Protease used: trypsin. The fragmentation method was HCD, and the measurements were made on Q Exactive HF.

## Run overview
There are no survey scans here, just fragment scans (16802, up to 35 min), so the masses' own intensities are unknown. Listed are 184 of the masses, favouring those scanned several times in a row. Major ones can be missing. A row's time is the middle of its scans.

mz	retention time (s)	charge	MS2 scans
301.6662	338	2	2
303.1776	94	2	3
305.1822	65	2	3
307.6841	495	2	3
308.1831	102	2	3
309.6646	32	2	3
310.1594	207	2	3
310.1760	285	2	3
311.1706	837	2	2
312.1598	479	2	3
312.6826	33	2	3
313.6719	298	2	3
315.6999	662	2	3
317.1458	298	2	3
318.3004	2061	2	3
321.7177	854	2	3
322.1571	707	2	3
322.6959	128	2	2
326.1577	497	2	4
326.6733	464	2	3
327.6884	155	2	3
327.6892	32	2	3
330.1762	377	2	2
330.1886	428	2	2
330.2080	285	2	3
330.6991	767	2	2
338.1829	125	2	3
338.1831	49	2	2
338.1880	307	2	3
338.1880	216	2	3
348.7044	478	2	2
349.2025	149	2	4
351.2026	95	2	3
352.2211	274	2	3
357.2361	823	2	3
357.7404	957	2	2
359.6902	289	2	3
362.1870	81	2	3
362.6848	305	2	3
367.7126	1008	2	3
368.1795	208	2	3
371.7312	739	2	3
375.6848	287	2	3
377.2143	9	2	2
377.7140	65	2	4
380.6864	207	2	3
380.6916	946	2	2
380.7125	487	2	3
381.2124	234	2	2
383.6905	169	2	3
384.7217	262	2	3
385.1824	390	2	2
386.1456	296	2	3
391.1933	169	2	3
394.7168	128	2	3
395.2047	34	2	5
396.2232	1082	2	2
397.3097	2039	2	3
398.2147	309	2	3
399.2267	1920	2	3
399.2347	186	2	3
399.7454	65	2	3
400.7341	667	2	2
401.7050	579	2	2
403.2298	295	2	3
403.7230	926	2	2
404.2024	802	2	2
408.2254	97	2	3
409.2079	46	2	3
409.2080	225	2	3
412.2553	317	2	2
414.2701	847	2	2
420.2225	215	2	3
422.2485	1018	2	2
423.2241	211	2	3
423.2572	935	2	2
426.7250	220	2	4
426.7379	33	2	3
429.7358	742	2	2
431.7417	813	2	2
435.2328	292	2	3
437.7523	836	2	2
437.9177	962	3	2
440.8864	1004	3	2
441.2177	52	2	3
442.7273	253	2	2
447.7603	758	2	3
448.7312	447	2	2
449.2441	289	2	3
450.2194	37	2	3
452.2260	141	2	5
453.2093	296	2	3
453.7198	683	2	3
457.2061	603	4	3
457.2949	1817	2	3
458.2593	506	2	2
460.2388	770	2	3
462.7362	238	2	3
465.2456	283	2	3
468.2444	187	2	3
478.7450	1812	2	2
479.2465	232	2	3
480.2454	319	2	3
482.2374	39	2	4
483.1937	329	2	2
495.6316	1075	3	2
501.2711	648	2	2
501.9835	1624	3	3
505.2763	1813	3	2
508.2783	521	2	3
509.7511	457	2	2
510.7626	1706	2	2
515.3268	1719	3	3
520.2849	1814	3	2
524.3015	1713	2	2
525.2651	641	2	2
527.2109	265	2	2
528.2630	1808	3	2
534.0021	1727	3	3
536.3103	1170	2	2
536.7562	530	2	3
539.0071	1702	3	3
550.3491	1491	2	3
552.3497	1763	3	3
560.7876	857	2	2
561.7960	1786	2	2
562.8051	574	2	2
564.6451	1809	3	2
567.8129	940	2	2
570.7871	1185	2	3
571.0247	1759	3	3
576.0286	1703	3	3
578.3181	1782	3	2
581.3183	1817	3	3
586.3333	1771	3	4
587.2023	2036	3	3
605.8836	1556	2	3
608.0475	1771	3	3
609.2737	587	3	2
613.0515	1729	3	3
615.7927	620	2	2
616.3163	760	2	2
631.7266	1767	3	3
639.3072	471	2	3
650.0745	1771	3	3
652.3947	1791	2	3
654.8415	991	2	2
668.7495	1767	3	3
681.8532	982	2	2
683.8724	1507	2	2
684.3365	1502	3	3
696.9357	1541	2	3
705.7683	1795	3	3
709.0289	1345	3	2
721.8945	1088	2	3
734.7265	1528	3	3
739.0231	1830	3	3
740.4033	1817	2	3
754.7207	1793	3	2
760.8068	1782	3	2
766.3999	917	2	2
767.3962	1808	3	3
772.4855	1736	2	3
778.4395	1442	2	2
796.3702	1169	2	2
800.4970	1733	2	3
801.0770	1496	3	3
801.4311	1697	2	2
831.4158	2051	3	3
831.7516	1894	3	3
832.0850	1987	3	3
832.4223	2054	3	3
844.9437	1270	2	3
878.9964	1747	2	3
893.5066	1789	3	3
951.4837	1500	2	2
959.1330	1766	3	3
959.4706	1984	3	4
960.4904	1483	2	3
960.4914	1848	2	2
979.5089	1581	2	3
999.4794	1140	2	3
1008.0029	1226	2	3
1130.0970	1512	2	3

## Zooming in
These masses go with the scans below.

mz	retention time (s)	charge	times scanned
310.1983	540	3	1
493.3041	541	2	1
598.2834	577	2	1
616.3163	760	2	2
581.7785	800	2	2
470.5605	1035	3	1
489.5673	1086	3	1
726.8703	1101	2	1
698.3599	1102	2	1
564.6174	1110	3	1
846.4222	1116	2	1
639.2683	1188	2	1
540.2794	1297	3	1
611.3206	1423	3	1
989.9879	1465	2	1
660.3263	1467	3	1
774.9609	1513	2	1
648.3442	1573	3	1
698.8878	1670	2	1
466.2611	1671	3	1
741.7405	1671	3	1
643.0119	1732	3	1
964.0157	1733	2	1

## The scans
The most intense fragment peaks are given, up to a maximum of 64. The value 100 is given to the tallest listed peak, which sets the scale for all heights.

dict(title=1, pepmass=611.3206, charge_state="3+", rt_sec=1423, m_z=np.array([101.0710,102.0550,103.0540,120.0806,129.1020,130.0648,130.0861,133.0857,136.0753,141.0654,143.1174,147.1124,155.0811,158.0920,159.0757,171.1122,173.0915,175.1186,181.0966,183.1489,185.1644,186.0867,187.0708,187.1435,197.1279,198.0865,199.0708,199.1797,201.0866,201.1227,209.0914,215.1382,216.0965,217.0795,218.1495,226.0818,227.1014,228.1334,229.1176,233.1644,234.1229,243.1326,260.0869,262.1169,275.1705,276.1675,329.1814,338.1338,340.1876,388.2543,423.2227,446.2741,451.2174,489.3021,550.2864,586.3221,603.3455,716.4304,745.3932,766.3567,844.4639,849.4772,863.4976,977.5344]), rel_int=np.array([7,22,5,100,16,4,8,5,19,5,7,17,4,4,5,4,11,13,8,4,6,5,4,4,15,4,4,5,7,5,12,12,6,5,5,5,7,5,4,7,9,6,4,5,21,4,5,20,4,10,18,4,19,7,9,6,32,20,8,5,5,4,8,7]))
Best hit: EPEIVDTANFLNTLGAK
Probability: 0.99
Peak labels: 102.0550 (a1), 120.0806 (imm. F), 129.1020 (y1-H2O), 130.0861 (y1-NH3), 143.1174 (internal LG-CO), 147.1124 (y1), 155.0811 (internal TA-H2O), 158.0920 (internal AN-CO), 171.1122 (internal LG), 173.0915 (internal TA), 186.0867 (internal AN), 187.1435 (internal TL-CO), 197.1279 (internal TL-H2O), 198.0865 (internal NT-H2O), 199.0708 (internal DT-H2O), 201.1227 (y2-NH3), 209.0914 (b2-H2O), 215.1382 (internal TL), 216.0965 (internal NT), 217.0795 (internal DT), 218.1495 (y2), 227.1014 (b2), 228.1334 (internal LN), 234.1229 (internal NF-CO), 243.1326 (internal EI), 262.1169 (internal NF), 275.1705 (y3), 329.1814 (internal LNT), 338.1338 (b3-H2O), 340.1876 (internal PEI), 388.2543 (y4), 451.2174 (b4-H2O), 489.3021 (y5), 550.2864 (b5-H2O), 586.3221 (y6-NH3), 603.3455 (y6), 716.4304 (y7), 766.3567 (b7-H2O), 863.4976 (y8), 977.5344 (y9)

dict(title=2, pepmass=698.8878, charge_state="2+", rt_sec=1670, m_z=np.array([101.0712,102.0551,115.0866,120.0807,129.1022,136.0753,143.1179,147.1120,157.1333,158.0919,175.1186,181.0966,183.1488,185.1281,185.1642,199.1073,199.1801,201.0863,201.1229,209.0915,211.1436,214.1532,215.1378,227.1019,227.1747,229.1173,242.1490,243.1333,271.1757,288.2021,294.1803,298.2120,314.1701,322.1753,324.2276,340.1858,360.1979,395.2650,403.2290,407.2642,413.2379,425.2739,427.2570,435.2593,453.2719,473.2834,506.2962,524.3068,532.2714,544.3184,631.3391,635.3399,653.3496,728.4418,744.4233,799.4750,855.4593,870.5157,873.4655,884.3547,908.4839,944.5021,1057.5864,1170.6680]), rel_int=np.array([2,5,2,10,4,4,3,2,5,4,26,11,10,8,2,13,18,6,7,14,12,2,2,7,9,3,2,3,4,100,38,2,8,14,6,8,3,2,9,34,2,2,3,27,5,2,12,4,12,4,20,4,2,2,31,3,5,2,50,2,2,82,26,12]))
Best hit: EPLLAELVEDIR
Probability: 0.99
Peak labels: 102.0551 (a1), 157.1333 (internal LA-CO), 158.0919 (y1-NH3), 175.1186 (y1), 183.1488 (internal PL-CO), 185.1281 (internal LA), 199.1073 (a2), 199.1801 (internal LL-CO), 201.0863 (internal AE), 201.1229 (internal VE-CO), 209.0915 (b2-H2O), 211.1436 (internal PL), 215.1378 (internal EL-CO), 227.1019 (b2), 227.1747 (internal LL), 229.1173 (internal VE), 243.1333 (internal EL), 271.1757 (y2-NH3), 288.2021 (y2), 298.2120 (internal LLA), 314.1701 (internal LAE), 322.1753 (b3-H2O), 324.2276 (internal PLL), 340.1858 (b3), 395.2650 (internal PLLA), 403.2290 (y3), 413.2379 (internal AELV), 425.2739 (a4), 427.2570 (internal LLAE), 435.2593 (b4-H2O), 453.2719 (b4), 506.2962 (b5-H2O), 524.3068 (b5), 532.2714 (y4), 631.3391 (y5), 635.3399 (b6-H2O), 653.3496 (b6), 744.4233 (y6), 855.4593 (y7-H2O), 873.4655 (y7), 944.5021 (y8), 1057.5864 (y9), 1170.6680 (y10)

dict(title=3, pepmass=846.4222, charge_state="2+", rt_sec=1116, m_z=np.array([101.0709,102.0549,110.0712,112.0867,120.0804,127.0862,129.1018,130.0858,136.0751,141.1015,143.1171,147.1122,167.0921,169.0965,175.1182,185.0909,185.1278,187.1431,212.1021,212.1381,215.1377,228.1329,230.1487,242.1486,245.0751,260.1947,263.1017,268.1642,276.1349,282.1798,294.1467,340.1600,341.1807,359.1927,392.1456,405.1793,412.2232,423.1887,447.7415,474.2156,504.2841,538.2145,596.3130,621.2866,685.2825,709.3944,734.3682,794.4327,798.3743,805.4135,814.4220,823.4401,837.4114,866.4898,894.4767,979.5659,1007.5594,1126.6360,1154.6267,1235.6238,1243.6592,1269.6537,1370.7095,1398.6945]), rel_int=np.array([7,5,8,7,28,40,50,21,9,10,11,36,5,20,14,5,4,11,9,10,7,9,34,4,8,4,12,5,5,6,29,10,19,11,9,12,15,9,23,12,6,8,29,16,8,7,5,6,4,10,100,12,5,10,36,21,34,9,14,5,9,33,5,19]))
Best hit: (cam)-RPLGDINAIFDEM(ox)K
Probability: 0.40
Runners-up: RPLGD(cam)INAIFDEM(ox)K (0.10)
These differ only in where the modification sits.
Peak labels (best match): 102.0549 (imm. E), 112.0867 (imm. R-NH3), 120.0804 (imm. F), 129.1018 (y1-H2O), 130.0858 (y1-NH3), 147.1122 (y1), 185.1278 (internal AI), 228.1329 (internal IN), 230.1487 (y2-CH4SO), 245.0751 (internal DE), 263.1017 (internal FD), 268.1642 (internal PLG), 276.1349 (y2-H2O), 294.1467 (y2), 359.1927 (y3-CH4SO), 392.1456 (internal FDE), 405.1793 (y3-H2O), 412.2232 (b7 2+), 423.1887 (y3), 447.7415 (b8 2+), 474.2156 (y4-CH4SO), 504.2841 (b9 2+), 538.2145 (y4), 596.3130 (b5), 621.2866 (y5-CH4SO), 685.2825 (y5), 709.3944 (b6), 734.3682 (y6-CH4SO), 798.3743 (y6), 814.4220 (prec-CH4SO 2+), 823.4401 (b7), 837.4114 (prec-H2O 2+), 894.4767 (b8), 979.5659 (a9), 1007.5594 (b9), 1126.6360 (a10), 1154.6267 (b10), 1269.6537 (b11), 1370.7095 (a12), 1398.6945 (b12)

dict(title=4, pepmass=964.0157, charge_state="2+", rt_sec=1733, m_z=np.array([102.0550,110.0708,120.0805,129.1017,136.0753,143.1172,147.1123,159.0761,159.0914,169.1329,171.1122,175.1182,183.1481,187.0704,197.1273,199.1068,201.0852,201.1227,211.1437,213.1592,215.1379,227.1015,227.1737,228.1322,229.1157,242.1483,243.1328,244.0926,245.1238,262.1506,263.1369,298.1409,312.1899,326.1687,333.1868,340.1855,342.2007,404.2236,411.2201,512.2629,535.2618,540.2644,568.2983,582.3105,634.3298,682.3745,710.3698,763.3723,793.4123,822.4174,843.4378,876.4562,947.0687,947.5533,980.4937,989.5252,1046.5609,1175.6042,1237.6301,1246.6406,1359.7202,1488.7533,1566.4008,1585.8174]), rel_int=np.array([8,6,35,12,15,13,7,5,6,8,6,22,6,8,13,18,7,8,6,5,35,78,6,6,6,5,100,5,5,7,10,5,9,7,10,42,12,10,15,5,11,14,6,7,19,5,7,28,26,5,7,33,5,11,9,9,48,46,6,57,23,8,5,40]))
Best hit: IEVPEIAEGLIEVMAASR
Probability: 0.99
Peak labels: 102.0550 (imm. E), 143.1172 (internal GL-CO), 159.0761 (internal AS), 169.1329 (internal VP-CO), 171.1122 (internal GL), 175.1182 (y1), 187.0704 (internal EG), 197.1273 (internal VP), 199.1068 (internal PE-CO), 201.0852 (internal AE), 201.1227 (internal EV-CO), 215.1379 (a2), 227.1015 (internal PE), 227.1737 (internal LI), 229.1157 (internal EV), 243.1328 (b2), 245.1238 (y2-NH3), 262.1506 (y2), 326.1687 (internal EVP), 333.1868 (y3), 340.1855 (internal PEI), 342.2007 (b3), 404.2236 (y4), 411.2201 (internal PEIA), 535.2618 (y5), 540.2644 (internal PEIAE), 568.2983 (b5), 634.3298 (y6), 763.3723 (y7), 793.4123 (y15 2+), 876.4562 (y8), 1046.5609 (y10), 1175.6042 (y11), 1246.6406 (y12), 1359.7202 (y13), 1488.7533 (y14), 1585.8174 (y15)

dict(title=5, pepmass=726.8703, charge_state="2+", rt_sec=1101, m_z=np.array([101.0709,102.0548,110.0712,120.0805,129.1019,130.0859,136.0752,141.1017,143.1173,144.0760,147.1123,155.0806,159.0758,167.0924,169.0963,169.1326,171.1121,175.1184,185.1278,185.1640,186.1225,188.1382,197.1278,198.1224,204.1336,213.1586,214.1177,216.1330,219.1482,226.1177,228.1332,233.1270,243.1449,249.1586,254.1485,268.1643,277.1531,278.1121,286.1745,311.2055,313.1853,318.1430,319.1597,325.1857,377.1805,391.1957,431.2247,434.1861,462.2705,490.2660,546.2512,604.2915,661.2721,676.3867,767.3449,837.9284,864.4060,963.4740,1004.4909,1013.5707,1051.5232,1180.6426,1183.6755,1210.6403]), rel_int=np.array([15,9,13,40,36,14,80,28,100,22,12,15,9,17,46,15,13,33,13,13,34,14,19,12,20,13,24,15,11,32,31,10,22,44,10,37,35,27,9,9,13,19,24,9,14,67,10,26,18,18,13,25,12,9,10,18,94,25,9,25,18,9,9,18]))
Best hit: LYNVVPYGIDD(cam)K
Probability: 0.75
Peak labels: 129.1019 (y1-H2O), 130.0859 (y1-NH3), 136.0752 (imm. Y), 147.1123 (y1), 249.1586 (a2), 277.1531 (b2), 313.1853 (internal NVV), 318.1430 (internal PYG), 319.1597 (y2), 377.1805 (internal YNV), 391.1957 (b3), 431.2247 (internal PYGI), 434.1861 (y3), 462.2705 (a4), 490.2660 (b4), 546.2512 (internal PYGID), 604.2915 (y5), 864.4060 (y7), 963.4740 (y8)

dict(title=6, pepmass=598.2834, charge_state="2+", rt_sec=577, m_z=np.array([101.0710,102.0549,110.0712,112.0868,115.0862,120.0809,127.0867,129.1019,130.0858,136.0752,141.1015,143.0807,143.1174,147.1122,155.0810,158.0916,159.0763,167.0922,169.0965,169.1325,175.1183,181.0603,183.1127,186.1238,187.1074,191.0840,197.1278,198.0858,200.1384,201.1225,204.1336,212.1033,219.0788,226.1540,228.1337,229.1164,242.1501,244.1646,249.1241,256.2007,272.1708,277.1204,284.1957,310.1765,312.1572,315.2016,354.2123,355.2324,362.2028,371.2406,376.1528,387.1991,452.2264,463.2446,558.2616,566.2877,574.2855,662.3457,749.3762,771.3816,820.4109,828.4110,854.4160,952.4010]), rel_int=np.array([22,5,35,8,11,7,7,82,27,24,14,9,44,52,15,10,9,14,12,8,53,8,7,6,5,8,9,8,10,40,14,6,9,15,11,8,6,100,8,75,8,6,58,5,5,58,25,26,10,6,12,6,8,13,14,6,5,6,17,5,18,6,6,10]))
Best hit: DLM(ox)ASAQTGTGK
Probability: 0.99
Peak labels: 101.0710 (imm. Q), 129.1019 (y1-H2O), 130.0858 (y1-NH3), 147.1122 (y1), 186.1238 (y2-H2O), 187.1074 (y2-NH3), 201.1225 (a2), 204.1336 (y2), 229.1164 (b2), 362.2028 (y4), 376.1528 (b3), 463.2446 (y5), 566.2877 (prec-CH4SO 2+), 574.2855 (y6-NH3), 662.3457 (y7), 749.3762 (y8), 820.4109 (y9)

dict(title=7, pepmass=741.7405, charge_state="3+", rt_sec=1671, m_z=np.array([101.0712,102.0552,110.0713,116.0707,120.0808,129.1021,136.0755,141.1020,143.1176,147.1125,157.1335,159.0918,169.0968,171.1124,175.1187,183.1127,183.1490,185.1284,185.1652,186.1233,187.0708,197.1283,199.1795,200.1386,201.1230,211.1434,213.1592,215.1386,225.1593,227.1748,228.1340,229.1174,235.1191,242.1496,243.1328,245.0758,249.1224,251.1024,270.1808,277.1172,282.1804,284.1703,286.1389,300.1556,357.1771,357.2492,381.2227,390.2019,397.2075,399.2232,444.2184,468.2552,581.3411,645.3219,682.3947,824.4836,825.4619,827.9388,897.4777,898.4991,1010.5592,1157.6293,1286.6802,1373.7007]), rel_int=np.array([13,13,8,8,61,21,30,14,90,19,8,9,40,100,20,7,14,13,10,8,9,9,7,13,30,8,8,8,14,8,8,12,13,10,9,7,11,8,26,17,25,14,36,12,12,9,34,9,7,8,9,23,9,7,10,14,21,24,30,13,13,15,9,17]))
Best hit: VAVADLPALSEFISQTLSPHK
Probability: 0.99
Peak labels: 101.0712 (imm. Q), 102.0552 (imm. E), 110.0713 (imm. H), 120.0808 (imm. F), 129.1021 (y1-H2O), 141.1020 (internal PA-CO), 143.1176 (a2), 147.1125 (y1), 157.1335 (internal AL-CO), 169.0968 (internal PA), 171.1124 (b2), 183.1127 (internal LS-H2O), 183.1490 (internal LP-CO), 185.1284 (internal AL), 187.0708 (internal AD), 197.1283 (internal TL-H2O), 201.1230 (internal LS), 211.1434 (internal LP), 215.1386 (internal TL), 229.1174 (internal DL), 235.1191 (internal PH), 242.1496 (internal AVA), 249.1224 (internal EF-CO), 270.1808 (b3), 277.1172 (internal EF), 282.1804 (internal LPA), 284.1703 (y2), 286.1389 (internal VAD), 300.1556 (internal ADL), 357.1771 (internal AVAD), 381.2227 (y3), 390.2019 (internal EFI), 397.2075 (internal ADLP), 399.2232 (internal VADL), 468.2552 (y4), 581.3411 (y5), 645.3219 (internal PALSEF), 827.9388 (y15 2+), 897.4777 (y8), 1010.5592 (y9), 1157.6293 (y10), 1286.6802 (y11), 1373.7007 (y12)

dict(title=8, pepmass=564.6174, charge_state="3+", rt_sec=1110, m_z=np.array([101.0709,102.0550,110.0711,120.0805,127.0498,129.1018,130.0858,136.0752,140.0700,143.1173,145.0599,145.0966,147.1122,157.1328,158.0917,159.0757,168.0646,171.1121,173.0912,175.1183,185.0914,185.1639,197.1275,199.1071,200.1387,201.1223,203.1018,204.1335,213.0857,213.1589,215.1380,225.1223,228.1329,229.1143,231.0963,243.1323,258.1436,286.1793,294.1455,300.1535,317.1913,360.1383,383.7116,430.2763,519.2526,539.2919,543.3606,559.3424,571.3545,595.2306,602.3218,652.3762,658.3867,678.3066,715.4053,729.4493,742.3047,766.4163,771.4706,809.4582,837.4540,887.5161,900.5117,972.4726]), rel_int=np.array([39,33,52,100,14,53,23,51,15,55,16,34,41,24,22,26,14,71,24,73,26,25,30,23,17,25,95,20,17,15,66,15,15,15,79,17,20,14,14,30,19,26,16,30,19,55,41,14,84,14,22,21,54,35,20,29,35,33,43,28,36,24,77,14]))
Best hit: RPLGDINAIFDE(cam)M(ox)K
Probability: 0.50
Runners-up: RPLGDINAIFD(cam)EM(ox)K (0.25)
These differ only in where the modification sits.
Peak labels (best match): 120.0805 (imm. F), 129.1018 (y1-H2O), 130.0858 (y1-NH3), 147.1122 (y1), 175.1183 (b3-H2O 2+), 294.1455 (y2), 383.7116 (b7 2+), 539.2919 (b5), 595.2306 (y4), 652.3762 (b6), 678.3066 (y5-CH4SO), 742.3047 (y5), 766.4163 (b7), 809.4582 (a8), 837.4540 (b8)

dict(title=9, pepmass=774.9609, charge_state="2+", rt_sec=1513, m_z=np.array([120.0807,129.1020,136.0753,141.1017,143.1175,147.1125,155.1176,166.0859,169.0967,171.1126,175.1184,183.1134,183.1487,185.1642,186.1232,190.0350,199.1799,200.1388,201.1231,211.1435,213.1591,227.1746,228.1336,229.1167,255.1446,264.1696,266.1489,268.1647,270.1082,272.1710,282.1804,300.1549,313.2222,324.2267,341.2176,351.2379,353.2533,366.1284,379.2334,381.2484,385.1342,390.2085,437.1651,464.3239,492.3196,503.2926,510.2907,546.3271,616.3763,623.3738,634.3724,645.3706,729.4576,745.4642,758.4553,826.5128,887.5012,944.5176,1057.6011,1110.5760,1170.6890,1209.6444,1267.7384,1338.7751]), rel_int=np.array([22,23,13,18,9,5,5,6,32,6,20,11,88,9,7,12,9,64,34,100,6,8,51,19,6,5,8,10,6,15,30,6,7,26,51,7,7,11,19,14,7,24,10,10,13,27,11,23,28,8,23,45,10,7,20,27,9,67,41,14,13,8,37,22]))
Best hit: IPAPLLGEIPYLPR
Probability: 0.99
Peak labels: 136.0753 (imm. Y), 141.1017 (internal PA-CO), 143.1175 (internal LG-CO), 169.0967 (internal PA), 171.1126 (internal LG), 175.1184 (y1), 183.1487 (a2), 199.1799 (internal LL-CO), 211.1435 (b2), 227.1746 (internal LL), 255.1446 (y2-NH3), 264.1696 (b3-H2O), 266.1489 (internal PAP), 272.1710 (y2), 282.1804 (b3), 300.1549 (internal LGE), 324.2267 (internal PLL), 351.2379 (a4), 379.2334 (b4), 381.2484 (internal PLLG), 464.3239 (a5), 492.3196 (b5), 510.2907 (internal PLLGE), 623.3738 (internal PLLGEI), 634.3724 (y11 2+), 645.3706 (y5), 758.4553 (y6), 887.5012 (y7), 944.5176 (y8), 1057.6011 (y9), 1170.6890 (y10), 1267.7384 (y11), 1338.7751 (y12)

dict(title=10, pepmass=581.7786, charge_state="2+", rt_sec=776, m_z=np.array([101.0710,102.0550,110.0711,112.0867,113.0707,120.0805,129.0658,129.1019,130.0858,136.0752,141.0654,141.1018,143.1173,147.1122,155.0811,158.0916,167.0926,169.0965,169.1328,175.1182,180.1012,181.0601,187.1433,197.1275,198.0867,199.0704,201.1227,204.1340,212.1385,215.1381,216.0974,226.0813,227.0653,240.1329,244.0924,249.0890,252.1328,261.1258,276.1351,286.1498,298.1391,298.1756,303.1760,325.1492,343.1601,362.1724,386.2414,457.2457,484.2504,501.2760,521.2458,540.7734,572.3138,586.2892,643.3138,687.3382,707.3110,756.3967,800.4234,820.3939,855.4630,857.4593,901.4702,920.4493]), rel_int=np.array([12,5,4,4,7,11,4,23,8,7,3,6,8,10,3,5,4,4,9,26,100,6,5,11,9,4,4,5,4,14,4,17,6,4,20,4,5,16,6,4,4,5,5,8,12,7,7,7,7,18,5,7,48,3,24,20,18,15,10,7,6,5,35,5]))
Best hit: QDVLGEAM(ox)QR
Probability: 0.99
Peak labels: 101.0710 (a1), 102.0550 (imm. E), 112.0867 (imm. R-NH3), 158.0916 (y1-NH3), 175.1182 (y1), 216.0974 (a2), 226.0813 (b2-H2O), 227.0653 (b2-NH3), 244.0924 (b2), 286.1498 (y2-NH3), 303.1760 (y2), 325.1492 (b3-H2O), 343.1601 (b3), 521.2458 (y4), 586.2892 (y5-CH4SO), 643.3138 (y6-CH4SO), 707.3110 (y6), 756.3967 (y7-CH4SO), 820.3939 (y7), 855.4630 (y8-CH4SO)

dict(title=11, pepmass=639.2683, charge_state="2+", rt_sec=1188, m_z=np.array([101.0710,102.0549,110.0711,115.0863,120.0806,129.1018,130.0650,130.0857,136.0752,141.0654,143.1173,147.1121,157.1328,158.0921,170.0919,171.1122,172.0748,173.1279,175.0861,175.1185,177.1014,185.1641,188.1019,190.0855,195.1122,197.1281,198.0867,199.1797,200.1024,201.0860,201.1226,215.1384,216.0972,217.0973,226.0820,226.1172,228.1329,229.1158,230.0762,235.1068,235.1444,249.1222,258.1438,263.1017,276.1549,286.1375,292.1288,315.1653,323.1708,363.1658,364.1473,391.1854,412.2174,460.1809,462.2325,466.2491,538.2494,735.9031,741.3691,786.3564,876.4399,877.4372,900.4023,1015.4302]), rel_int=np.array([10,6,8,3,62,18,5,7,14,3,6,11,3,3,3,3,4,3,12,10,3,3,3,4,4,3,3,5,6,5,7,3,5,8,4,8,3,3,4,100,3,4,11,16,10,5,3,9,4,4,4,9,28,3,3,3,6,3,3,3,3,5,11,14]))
Best hit: DFDGGFTFDEK
Probability: 0.99
Peak labels: 102.0549 (imm. E), 120.0806 (imm. F), 129.1018 (y1-H2O), 130.0857 (y1-NH3), 147.1121 (y1), 230.0762 (internal DGG), 235.1068 (a2), 249.1222 (internal FT), 258.1438 (y2-H2O), 263.1017 (b2), 276.1549 (y2), 363.1658 (internal GGFT), 364.1473 (internal TFD), 391.1854 (y3), 538.2494 (y4), 786.3564 (y6), 900.4023 (y8), 1015.4302 (y9)

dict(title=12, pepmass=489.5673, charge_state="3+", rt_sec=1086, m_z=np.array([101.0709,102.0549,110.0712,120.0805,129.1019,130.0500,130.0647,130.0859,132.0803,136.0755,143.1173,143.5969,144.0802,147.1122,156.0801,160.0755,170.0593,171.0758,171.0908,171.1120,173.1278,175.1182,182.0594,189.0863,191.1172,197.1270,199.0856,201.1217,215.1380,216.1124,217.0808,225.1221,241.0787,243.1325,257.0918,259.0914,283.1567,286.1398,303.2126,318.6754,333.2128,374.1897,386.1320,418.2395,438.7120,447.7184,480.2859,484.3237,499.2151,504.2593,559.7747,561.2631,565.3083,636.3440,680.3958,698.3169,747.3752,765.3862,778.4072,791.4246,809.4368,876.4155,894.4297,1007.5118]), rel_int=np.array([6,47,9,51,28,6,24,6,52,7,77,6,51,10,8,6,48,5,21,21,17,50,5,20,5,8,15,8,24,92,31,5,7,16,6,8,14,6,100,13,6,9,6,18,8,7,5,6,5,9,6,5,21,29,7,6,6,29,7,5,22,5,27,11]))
Best hit: WSE(cam)LEEAFDKR
Probability: 0.40
Runners-up: (cam)-WSELEEAFDKR (0.30)
These differ only in where the modification sits.
Peak labels (best match): 102.0549 (imm. E), 120.0805 (imm. F), 143.5969 (y2-NH3 2+), 175.1182 (y1), 283.1567 (y4 2+), 303.2126 (y2), 318.6754 (y5 2+), 374.1897 (y6-H2O 2+), 418.2395 (y3), 438.7120 (y7-H2O 2+), 447.7184 (y7 2+), 504.2593 (y8 2+), 565.3083 (y4), 636.3440 (y5), 747.3752 (y6-H2O), 765.3862 (y6), 876.4155 (y7-H2O), 894.4297 (y7), 1007.5118 (y8)

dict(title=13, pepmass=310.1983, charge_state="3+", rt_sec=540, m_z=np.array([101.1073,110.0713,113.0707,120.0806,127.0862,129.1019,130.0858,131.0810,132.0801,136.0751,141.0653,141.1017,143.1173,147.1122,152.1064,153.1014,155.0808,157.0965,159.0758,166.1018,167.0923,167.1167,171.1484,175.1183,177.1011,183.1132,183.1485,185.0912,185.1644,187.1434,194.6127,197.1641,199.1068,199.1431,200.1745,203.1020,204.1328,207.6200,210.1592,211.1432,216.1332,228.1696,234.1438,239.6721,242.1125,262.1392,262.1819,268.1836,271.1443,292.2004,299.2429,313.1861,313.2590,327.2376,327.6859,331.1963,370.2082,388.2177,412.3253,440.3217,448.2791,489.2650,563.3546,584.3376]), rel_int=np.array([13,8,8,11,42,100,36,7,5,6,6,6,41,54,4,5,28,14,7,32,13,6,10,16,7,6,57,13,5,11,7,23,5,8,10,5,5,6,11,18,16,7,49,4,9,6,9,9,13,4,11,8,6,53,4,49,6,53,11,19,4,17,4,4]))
Best hit: KVVLTGPSK
Probability: 0.99
Peak labels: 101.1073 (a1), 127.0862 (internal GP-CO), 129.1019 (y1-H2O), 130.0858 (y1-NH3), 131.0810 (internal TG-CO), 141.0653 (internal TG-H2O), 147.1122 (y1), 155.0808 (internal GP), 157.0965 (y3-H2O 2+), 159.0758 (internal TG), 166.1018 (y3 2+), 171.1484 (internal VV-CO), 185.0912 (internal PS), 194.6127 (y4 2+), 199.1431 (internal VV), 200.1745 (a2), 210.1592 (b2-H2O), 211.1432 (b2-NH3), 216.1332 (y2-H2O), 228.1696 (b2), 234.1438 (y2), 242.1125 (internal GPS), 262.1819 (b5-H2O 2+), 299.2429 (a3), 313.1861 (y3-H2O), 327.2376 (b3), 331.1963 (y3), 370.2082 (y4-H2O), 388.2177 (y4), 412.3253 (a4), 440.3217 (b4), 489.2650 (y5), 584.3376 (y6-H2O)

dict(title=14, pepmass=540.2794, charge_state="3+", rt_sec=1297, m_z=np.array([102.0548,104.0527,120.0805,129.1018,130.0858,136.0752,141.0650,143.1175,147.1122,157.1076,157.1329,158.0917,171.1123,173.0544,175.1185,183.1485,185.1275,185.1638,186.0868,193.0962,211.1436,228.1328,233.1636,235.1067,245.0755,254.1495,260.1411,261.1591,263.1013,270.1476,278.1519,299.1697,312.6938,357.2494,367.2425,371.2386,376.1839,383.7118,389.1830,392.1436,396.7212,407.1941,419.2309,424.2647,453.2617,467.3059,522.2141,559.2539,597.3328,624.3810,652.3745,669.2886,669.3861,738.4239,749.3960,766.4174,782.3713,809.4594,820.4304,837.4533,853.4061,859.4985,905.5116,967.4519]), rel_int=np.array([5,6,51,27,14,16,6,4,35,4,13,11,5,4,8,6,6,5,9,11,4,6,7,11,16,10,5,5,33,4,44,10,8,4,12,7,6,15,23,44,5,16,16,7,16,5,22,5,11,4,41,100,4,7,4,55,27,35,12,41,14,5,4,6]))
Best hit: RPLGDINAIFDEMK
Probability: 0.99
Peak labels: 102.0548 (imm. E), 104.0527 (imm. M), 120.0805 (imm. F), 129.1018 (y1-H2O), 130.0858 (y1-NH3), 143.1175 (internal LG-CO), 147.1122 (y1), 157.1329 (internal AI-CO), 158.0917 (internal NA-CO), 171.1123 (internal LG), 173.0544 (internal GD), 175.1185 (b3-H2O 2+), 183.1485 (internal PL-CO), 185.1275 (internal AI), 186.0868 (internal NA), 211.1436 (internal PL), 228.1328 (internal IN), 233.1636 (internal IF-CO), 235.1067 (internal FD-CO), 245.0755 (internal DE), 260.1411 (y2-H2O), 261.1591 (internal IF), 263.1013 (internal FD), 270.1476 (b5 2+), 278.1519 (y2), 299.1697 (internal INA), 367.2425 (b3), 376.1839 (internal IFD), 383.7118 (b7 2+), 389.1830 (y3-H2O), 392.1436 (internal FDE), 407.1941 (y3), 419.2309 (b8 2+), 424.2647 (b4), 624.3810 (a6), 652.3745 (b6), 669.2886 (y5), 738.4239 (a7), 749.3960 (b7-NH3), 766.4174 (b7), 782.3713 (y6), 809.4594 (a8), 820.4304 (b8-NH3), 837.4533 (b8), 853.4061 (y7), 967.4519 (y8)

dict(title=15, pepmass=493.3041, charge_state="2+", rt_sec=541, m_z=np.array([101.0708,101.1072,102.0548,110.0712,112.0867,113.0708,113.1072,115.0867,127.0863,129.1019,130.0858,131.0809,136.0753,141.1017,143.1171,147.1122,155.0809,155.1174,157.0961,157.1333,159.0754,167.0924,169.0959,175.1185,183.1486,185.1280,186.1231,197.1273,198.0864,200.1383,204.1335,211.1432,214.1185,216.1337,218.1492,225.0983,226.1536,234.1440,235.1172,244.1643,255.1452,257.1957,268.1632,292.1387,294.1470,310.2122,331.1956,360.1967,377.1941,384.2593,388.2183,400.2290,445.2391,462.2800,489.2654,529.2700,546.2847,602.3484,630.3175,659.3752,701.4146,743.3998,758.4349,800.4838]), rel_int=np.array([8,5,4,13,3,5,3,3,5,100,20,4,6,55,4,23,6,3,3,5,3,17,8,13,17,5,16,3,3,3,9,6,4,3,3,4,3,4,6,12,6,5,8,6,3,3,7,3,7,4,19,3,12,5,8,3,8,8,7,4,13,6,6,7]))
Against scan 13, this peptide measures about 57.02 Da heavier. Shared peaks include that scan's y1, y2, y3, y4 and y5. Shifted by that mass: scan 13's b3 to 384.2593.
Best hit: (cam)-KVVLTGPSK
Probability: 0.90
Peak labels: 101.1072 (imm. K), 129.1019 (y1-H2O), 130.0858 (y1-NH3), 147.1122 (y1), 186.1231 (b1), 216.1337 (y2-H2O), 234.1440 (y2), 257.1957 (a2), 268.1632 (b2-NH3), 331.1956 (y3), 384.2593 (b3), 388.2183 (y4), 489.2654 (y5), 602.3484 (y6), 701.4146 (y7), 800.4838 (y8)

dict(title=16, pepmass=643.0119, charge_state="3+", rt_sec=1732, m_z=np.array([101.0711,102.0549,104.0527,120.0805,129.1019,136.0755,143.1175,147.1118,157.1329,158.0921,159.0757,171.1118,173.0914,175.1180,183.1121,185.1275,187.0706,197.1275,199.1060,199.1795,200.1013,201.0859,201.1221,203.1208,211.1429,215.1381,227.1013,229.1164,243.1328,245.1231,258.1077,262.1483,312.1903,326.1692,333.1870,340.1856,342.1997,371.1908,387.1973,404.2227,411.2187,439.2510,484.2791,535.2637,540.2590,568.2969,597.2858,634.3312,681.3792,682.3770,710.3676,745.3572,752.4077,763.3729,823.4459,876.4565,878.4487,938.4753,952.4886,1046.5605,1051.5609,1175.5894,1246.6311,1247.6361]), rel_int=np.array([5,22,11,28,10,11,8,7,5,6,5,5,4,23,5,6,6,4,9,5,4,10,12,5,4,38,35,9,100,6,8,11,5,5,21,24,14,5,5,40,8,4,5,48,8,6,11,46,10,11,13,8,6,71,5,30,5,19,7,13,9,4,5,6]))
The same neutral mass as scan 4, at another charge and at about the same time. Recurring here: scan 4's y4, y5, y6, y7, y8, y10, y11 and y12.
Best hit: IEVPEIAEGLIEVMAASR
Probability: 0.99
Peak labels: 102.0549 (imm. E), 104.0527 (imm. M), 143.1175 (internal GL-CO), 157.1329 (internal IA-CO), 158.0921 (y1-NH3), 159.0757 (internal AS), 171.1118 (internal GL), 173.0914 (internal AE-CO), 175.1180 (y1), 185.1275 (internal IA), 187.0706 (internal EG), 197.1275 (internal VP), 199.1060 (internal PE-CO), 201.0859 (internal AE), 201.1221 (internal EV-CO), 215.1381 (a2), 227.1013 (internal PE), 229.1164 (internal EV), 243.1328 (b2), 245.1231 (y2-NH3), 258.1077 (internal AEG), 262.1483 (y2), 326.1692 (internal EVP), 333.1870 (y3), 340.1856 (internal PEI), 342.1997 (b3), 371.1908 (internal IAEG), 387.1973 (y4-NH3), 404.2227 (y4), 411.2187 (internal PEIA), 439.2510 (b4), 535.2637 (y5), 568.2969 (b5), 597.2858 (internal PEIAEG), 634.3312 (y6), 681.3792 (b6), 745.3572 (y7-H2O), 752.4077 (b7), 763.3729 (y7), 876.4565 (y8), 938.4753 (b9), 1046.5605 (y10), 1051.5609 (b10), 1175.5894 (y11), 1246.6311 (y12), 1247.6361 (y12 isotope)

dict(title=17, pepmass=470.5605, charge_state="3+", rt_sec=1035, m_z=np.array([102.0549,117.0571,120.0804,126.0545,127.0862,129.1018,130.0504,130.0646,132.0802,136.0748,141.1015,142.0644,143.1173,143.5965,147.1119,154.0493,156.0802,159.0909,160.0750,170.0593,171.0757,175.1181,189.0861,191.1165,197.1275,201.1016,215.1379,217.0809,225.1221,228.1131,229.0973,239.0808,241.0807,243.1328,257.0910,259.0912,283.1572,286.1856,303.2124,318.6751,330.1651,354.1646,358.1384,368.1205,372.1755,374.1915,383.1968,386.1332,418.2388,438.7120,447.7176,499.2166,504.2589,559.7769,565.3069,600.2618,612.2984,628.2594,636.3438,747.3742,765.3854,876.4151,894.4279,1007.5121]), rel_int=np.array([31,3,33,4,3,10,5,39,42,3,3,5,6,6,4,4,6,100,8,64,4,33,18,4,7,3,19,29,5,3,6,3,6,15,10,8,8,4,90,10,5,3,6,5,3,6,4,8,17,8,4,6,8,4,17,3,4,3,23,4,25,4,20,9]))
Best hit: WSELEEAFDKR
Probability: 0.99
Peak labels: 102.0549 (imm. E), 120.0804 (imm. F), 143.5965 (y2-NH3 2+), 159.0909 (imm. W), 175.1181 (y1), 189.0861 (internal SE-CO), 215.1379 (internal EL-CO), 217.0809 (internal SE), 225.1221 (internal EL-H2O), 241.0807 (internal EE-H2O), 243.1328 (internal EL), 259.0912 (internal EE), 283.1572 (y4 2+), 286.1856 (y2-NH3), 303.2124 (y2), 318.6751 (y5 2+), 330.1651 (internal SEL), 354.1646 (internal ELE-H2O), 372.1755 (internal ELE), 374.1915 (y6-H2O 2+), 383.1968 (y6 2+), 418.2388 (y3), 438.7120 (y7-H2O 2+), 447.7176 (y7 2+), 504.2589 (y8 2+), 559.7769 (y9-H2O 2+), 565.3069 (y4), 612.2984 (y10 2+), 636.3438 (y5), 747.3742 (y6-H2O), 765.3854 (y6), 876.4151 (y7-H2O), 894.4279 (y7), 1007.5121 (y8)

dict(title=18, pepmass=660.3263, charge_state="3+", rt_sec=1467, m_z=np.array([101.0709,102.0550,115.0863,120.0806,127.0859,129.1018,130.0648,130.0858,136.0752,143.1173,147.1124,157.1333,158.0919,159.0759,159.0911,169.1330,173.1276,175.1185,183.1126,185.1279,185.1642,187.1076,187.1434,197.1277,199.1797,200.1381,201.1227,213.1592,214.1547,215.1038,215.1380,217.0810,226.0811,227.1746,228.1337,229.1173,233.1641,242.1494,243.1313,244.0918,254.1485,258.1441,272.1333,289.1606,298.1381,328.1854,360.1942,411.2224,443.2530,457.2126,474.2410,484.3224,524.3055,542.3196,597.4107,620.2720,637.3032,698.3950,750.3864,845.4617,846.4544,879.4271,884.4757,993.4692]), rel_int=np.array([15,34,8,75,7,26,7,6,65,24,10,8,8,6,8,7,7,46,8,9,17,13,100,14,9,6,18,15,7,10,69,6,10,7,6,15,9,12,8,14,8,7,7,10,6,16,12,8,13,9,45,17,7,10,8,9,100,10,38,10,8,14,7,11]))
Best hit: TLLDVLDSENELYNANR
Probability: 0.99
Peak labels: 102.0550 (imm. E), 136.0752 (imm. Y), 158.0919 (y1-NH3), 175.1185 (y1), 185.1642 (internal VL-CO), 187.1076 (internal DV-CO), 187.1434 (a2), 197.1277 (b2-H2O), 199.1797 (internal LL-CO), 201.1227 (internal LD-CO), 213.1592 (internal VL), 215.1038 (internal DV), 215.1380 (b2), 217.0810 (internal SE), 226.0811 (internal EN-H2O), 227.1746 (internal LL), 229.1173 (internal LD), 243.1313 (internal EL), 244.0918 (internal EN), 272.1333 (y2-NH3), 289.1606 (y2), 328.1854 (internal LDV), 360.1942 (y3), 443.2530 (b4), 457.2126 (y4-NH3), 474.2410 (y4), 524.3055 (b5-H2O), 542.3196 (b5), 620.2720 (y5-NH3), 637.3032 (y5), 750.3864 (y6), 879.4271 (y7), 993.4692 (y8)

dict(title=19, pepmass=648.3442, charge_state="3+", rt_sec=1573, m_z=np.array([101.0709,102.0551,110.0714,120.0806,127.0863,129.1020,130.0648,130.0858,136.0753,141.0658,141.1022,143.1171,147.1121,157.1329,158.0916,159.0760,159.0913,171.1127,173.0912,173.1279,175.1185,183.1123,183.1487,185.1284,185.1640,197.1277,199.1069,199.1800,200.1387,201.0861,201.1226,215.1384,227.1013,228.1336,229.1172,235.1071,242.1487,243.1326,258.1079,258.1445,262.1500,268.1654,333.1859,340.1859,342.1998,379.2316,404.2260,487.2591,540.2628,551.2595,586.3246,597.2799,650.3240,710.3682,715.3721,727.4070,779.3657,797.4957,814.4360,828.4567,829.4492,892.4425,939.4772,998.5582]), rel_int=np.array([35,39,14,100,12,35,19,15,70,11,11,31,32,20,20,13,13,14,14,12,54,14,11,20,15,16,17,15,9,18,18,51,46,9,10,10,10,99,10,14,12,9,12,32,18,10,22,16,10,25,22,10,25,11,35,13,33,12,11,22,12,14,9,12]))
Against scan 4, this peptide measures about 15.99 Da heavier. The peaks in common include that scan's b2, b3, y1, y2, y3 and y4. Moved by the same mass: that scan's y5 to 551.2595, y6 to 650.3240, y7 to 779.3657, y8 to 892.4425.
Best hit: IEVPEIAEGLIEVM(ox)AASR
Probability: 0.99
Peak labels: 102.0551 (imm. E), 158.0916 (y1-NH3), 175.1185 (y1), 215.1384 (a2), 243.1326 (b2), 258.1079 (internal AEG), 262.1500 (y2), 333.1859 (y3), 340.1859 (internal PEI), 342.1998 (b3), 404.2260 (y4), 487.2591 (y5-CH4SO), 540.2628 (internal PEIAE), 551.2595 (y5), 586.3246 (y6-CH4SO), 597.2799 (internal PEIAEG), 650.3240 (y6), 715.3721 (y7-CH4SO), 779.3657 (y7), 828.4567 (y8-CH4SO), 892.4425 (y8), 998.5582 (y10-CH4SO)

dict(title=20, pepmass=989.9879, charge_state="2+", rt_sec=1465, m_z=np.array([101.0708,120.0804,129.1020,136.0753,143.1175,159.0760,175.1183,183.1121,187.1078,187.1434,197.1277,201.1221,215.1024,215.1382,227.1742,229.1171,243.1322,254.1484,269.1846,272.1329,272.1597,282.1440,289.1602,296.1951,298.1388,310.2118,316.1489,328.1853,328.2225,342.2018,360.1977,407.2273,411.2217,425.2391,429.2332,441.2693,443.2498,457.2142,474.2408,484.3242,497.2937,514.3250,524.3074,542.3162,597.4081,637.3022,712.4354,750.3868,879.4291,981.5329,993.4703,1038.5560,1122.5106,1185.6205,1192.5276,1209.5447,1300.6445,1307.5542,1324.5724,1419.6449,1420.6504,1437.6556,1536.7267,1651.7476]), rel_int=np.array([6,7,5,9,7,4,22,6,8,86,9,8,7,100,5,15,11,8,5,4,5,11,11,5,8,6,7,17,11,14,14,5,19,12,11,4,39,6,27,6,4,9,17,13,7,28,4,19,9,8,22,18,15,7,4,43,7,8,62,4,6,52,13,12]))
The same neutral mass as scan 18, in a different charge state and at about the same time. Shared peaks include that scan's y1, y2, y3, y4, y5, y6, y7 and y8.
Best hit: TLLDVLDSENELYNANR
Probability: 0.99
Peak labels: 136.0753 (imm. Y), 175.1183 (y1), 187.1078 (internal DV-CO), 187.1434 (a2), 197.1277 (b2-H2O), 201.1221 (internal LD-CO), 215.1024 (internal DV), 215.1382 (b2), 227.1742 (internal LL), 229.1171 (internal LD), 243.1322 (internal EL), 272.1329 (y2-NH3), 289.1602 (y2), 298.1388 (internal LDS-H2O), 310.2118 (b3-H2O), 316.1489 (internal LDS), 328.1853 (internal LDV), 328.2225 (b3), 342.2018 (internal LLD), 360.1977 (y3), 425.2391 (b4-H2O), 441.2693 (internal LLDV), 443.2498 (b4), 457.2142 (y4-NH3), 474.2408 (y4), 514.3250 (a5), 524.3074 (b5-H2O), 542.3162 (b5), 637.3022 (y5), 750.3868 (y6), 879.4291 (y7), 993.4703 (y8), 1122.5106 (y9), 1192.5276 (y10-NH3), 1209.5447 (y10), 1307.5542 (y11-NH3), 1324.5724 (y11), 1419.6449 (y12-H2O), 1420.6504 (y12-H2O isotope), 1437.6556 (y12), 1536.7267 (y13), 1651.7476 (y14)

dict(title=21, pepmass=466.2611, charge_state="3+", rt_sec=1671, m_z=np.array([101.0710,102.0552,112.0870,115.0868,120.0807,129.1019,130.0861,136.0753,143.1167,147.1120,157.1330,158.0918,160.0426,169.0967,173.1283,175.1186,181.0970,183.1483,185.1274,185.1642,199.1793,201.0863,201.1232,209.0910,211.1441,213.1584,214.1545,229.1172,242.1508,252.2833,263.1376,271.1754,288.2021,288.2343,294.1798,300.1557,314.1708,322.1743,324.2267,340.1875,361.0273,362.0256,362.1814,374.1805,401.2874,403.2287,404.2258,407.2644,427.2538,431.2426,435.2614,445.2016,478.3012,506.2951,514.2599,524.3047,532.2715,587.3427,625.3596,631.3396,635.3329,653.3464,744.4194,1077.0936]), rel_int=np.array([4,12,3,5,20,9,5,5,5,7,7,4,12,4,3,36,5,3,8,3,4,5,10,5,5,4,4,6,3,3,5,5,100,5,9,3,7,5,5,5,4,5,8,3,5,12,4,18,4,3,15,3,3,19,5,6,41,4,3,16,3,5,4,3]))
The same neutral mass as scan 2, in a different charge state and at about the same time. Shared peaks include that scan's b5, b6, y1, y2, y3, y4, y5 and y6.
Best hit: EPLLAELVEDIR
Probability: 0.99
Peak labels: 102.0552 (a1), 112.0870 (imm. R-NH3), 157.1330 (internal LA-CO), 158.0918 (y1-NH3), 175.1186 (y1), 183.1483 (internal PL-CO), 185.1274 (internal LA), 185.1642 (internal LV-CO), 201.0863 (internal AE), 201.1232 (internal VE-CO), 209.0910 (b2-H2O), 211.1441 (internal PL), 213.1584 (internal LV), 229.1172 (internal VE), 271.1754 (y2-NH3), 288.2021 (y2), 314.1708 (internal LAE), 322.1743 (b3-H2O), 324.2267 (internal PLL), 340.1875 (b3), 403.2287 (y3), 427.2538 (internal LLAE), 435.2614 (b4-H2O), 506.2951 (b5-H2O), 514.2599 (y4-H2O), 524.3047 (b5), 532.2715 (y4), 625.3596 (y11-H2O 2+), 631.3396 (y5), 635.3329 (b6-H2O), 653.3464 (b6), 744.4194 (y6)

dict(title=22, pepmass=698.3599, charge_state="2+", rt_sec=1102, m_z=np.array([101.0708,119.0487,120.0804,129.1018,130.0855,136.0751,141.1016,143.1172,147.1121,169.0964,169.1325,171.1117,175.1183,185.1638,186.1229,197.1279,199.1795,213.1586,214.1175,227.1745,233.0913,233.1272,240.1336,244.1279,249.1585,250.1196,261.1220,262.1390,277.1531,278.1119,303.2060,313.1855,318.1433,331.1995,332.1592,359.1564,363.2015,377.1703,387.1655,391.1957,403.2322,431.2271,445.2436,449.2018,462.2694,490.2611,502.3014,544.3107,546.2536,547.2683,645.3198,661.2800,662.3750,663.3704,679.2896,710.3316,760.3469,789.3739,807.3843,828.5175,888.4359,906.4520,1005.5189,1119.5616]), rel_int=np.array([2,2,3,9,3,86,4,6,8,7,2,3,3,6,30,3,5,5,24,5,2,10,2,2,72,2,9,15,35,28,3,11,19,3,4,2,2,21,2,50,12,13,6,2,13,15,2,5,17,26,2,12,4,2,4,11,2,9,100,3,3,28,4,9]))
Best hit: LYNVVPYGIDDK
Probability: 0.99
Peak labels: 129.1018 (y1-H2O), 130.0855 (y1-NH3), 136.0751 (imm. Y), 143.1172 (internal GI-CO), 147.1121 (y1), 169.1325 (internal VP-CO), 171.1117 (internal GI), 186.1229 (internal NV-CO), 197.1279 (internal VP), 214.1175 (internal NV), 233.1272 (internal PY-CO), 244.1279 (y2-H2O), 249.1585 (a2), 250.1196 (internal YN-CO), 261.1220 (internal PY), 262.1390 (y2), 277.1531 (b2), 278.1119 (internal YN), 313.1855 (internal NVV), 318.1433 (internal PYG), 359.1564 (y3-H2O), 363.2015 (a3), 391.1957 (b3), 431.2271 (internal PYGI), 449.2018 (internal YGID), 462.2694 (a4), 490.2611 (b4), 546.2536 (internal PYGID), 547.2683 (y5), 661.2800 (internal PYGIDD), 710.3316 (y6), 789.3739 (y7-H2O), 807.3843 (y7), 888.4359 (y8-H2O), 906.4520 (y8), 1005.5189 (y9), 1119.5616 (y10)

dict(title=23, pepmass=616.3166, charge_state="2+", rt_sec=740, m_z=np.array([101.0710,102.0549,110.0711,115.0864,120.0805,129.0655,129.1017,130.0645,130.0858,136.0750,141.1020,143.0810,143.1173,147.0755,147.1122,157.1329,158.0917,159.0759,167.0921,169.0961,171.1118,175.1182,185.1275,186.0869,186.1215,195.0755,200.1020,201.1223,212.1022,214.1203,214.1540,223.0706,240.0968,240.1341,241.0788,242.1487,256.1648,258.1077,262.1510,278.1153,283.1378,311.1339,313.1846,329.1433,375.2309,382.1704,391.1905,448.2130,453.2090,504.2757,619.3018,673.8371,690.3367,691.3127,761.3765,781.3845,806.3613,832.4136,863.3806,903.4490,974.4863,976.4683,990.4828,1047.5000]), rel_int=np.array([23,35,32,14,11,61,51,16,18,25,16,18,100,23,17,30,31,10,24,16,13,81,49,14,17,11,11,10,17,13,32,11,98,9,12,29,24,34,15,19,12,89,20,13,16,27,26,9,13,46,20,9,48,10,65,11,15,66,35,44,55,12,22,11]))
Best hit: LAAITAQDSE(cam)R
Probability: 0.20
Runners-up: LAAITAQD(cam)SER (0.10)
These differ only in where the modification sits.
Peak labels (best match): 101.0710 (imm. Q), 157.1329 (a2), 158.0917 (y1-NH3), 175.1182 (y1), 185.1275 (b2), 256.1648 (b3), 448.2130 (y3), 863.3806 (y7), 976.4683 (y8), 1047.5000 (y9)

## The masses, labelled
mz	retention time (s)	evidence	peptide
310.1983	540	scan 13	KVVLTGPSK
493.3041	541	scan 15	(cam)-KVVLTGPSK
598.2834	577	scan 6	DLM(ox)ASAQTGTGK
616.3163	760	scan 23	LAAITAQDSE(cam)R (only a guess)
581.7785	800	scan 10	QDVLGEAM(ox)QR
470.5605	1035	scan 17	WSELEEAFDKR
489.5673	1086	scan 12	WSE(cam)LEEAFDKR (only a guess)
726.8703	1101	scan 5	LYNVVPYGIDD(cam)K (uncertain)
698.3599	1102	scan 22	LYNVVPYGIDDK
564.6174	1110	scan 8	RPLGDINAIFDE(cam)M(ox)K (uncertain)
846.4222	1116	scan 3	(cam)-RPLGDINAIFDEM(ox)K (only a guess)
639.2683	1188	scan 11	DFDGGFTFDEK
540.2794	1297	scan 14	RPLGDINAIFDEMK
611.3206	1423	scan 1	EPEIVDTANFLNTLGAK
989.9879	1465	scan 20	TLLDVLDSENELYNANR
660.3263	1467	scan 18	TLLDVLDSENELYNANR
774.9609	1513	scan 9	IPAPLLGEIPYLPR
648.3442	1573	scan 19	IEVPEIAEGLIEVM(ox)AASR
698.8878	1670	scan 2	EPLLAELVEDIR
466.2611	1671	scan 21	EPLLAELVEDIR
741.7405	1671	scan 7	VAVADLPALSEFISQTLSPHK
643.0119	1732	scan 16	IEVPEIAEGLIEVMAASR
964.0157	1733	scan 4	IEVPEIAEGLIEVMAASR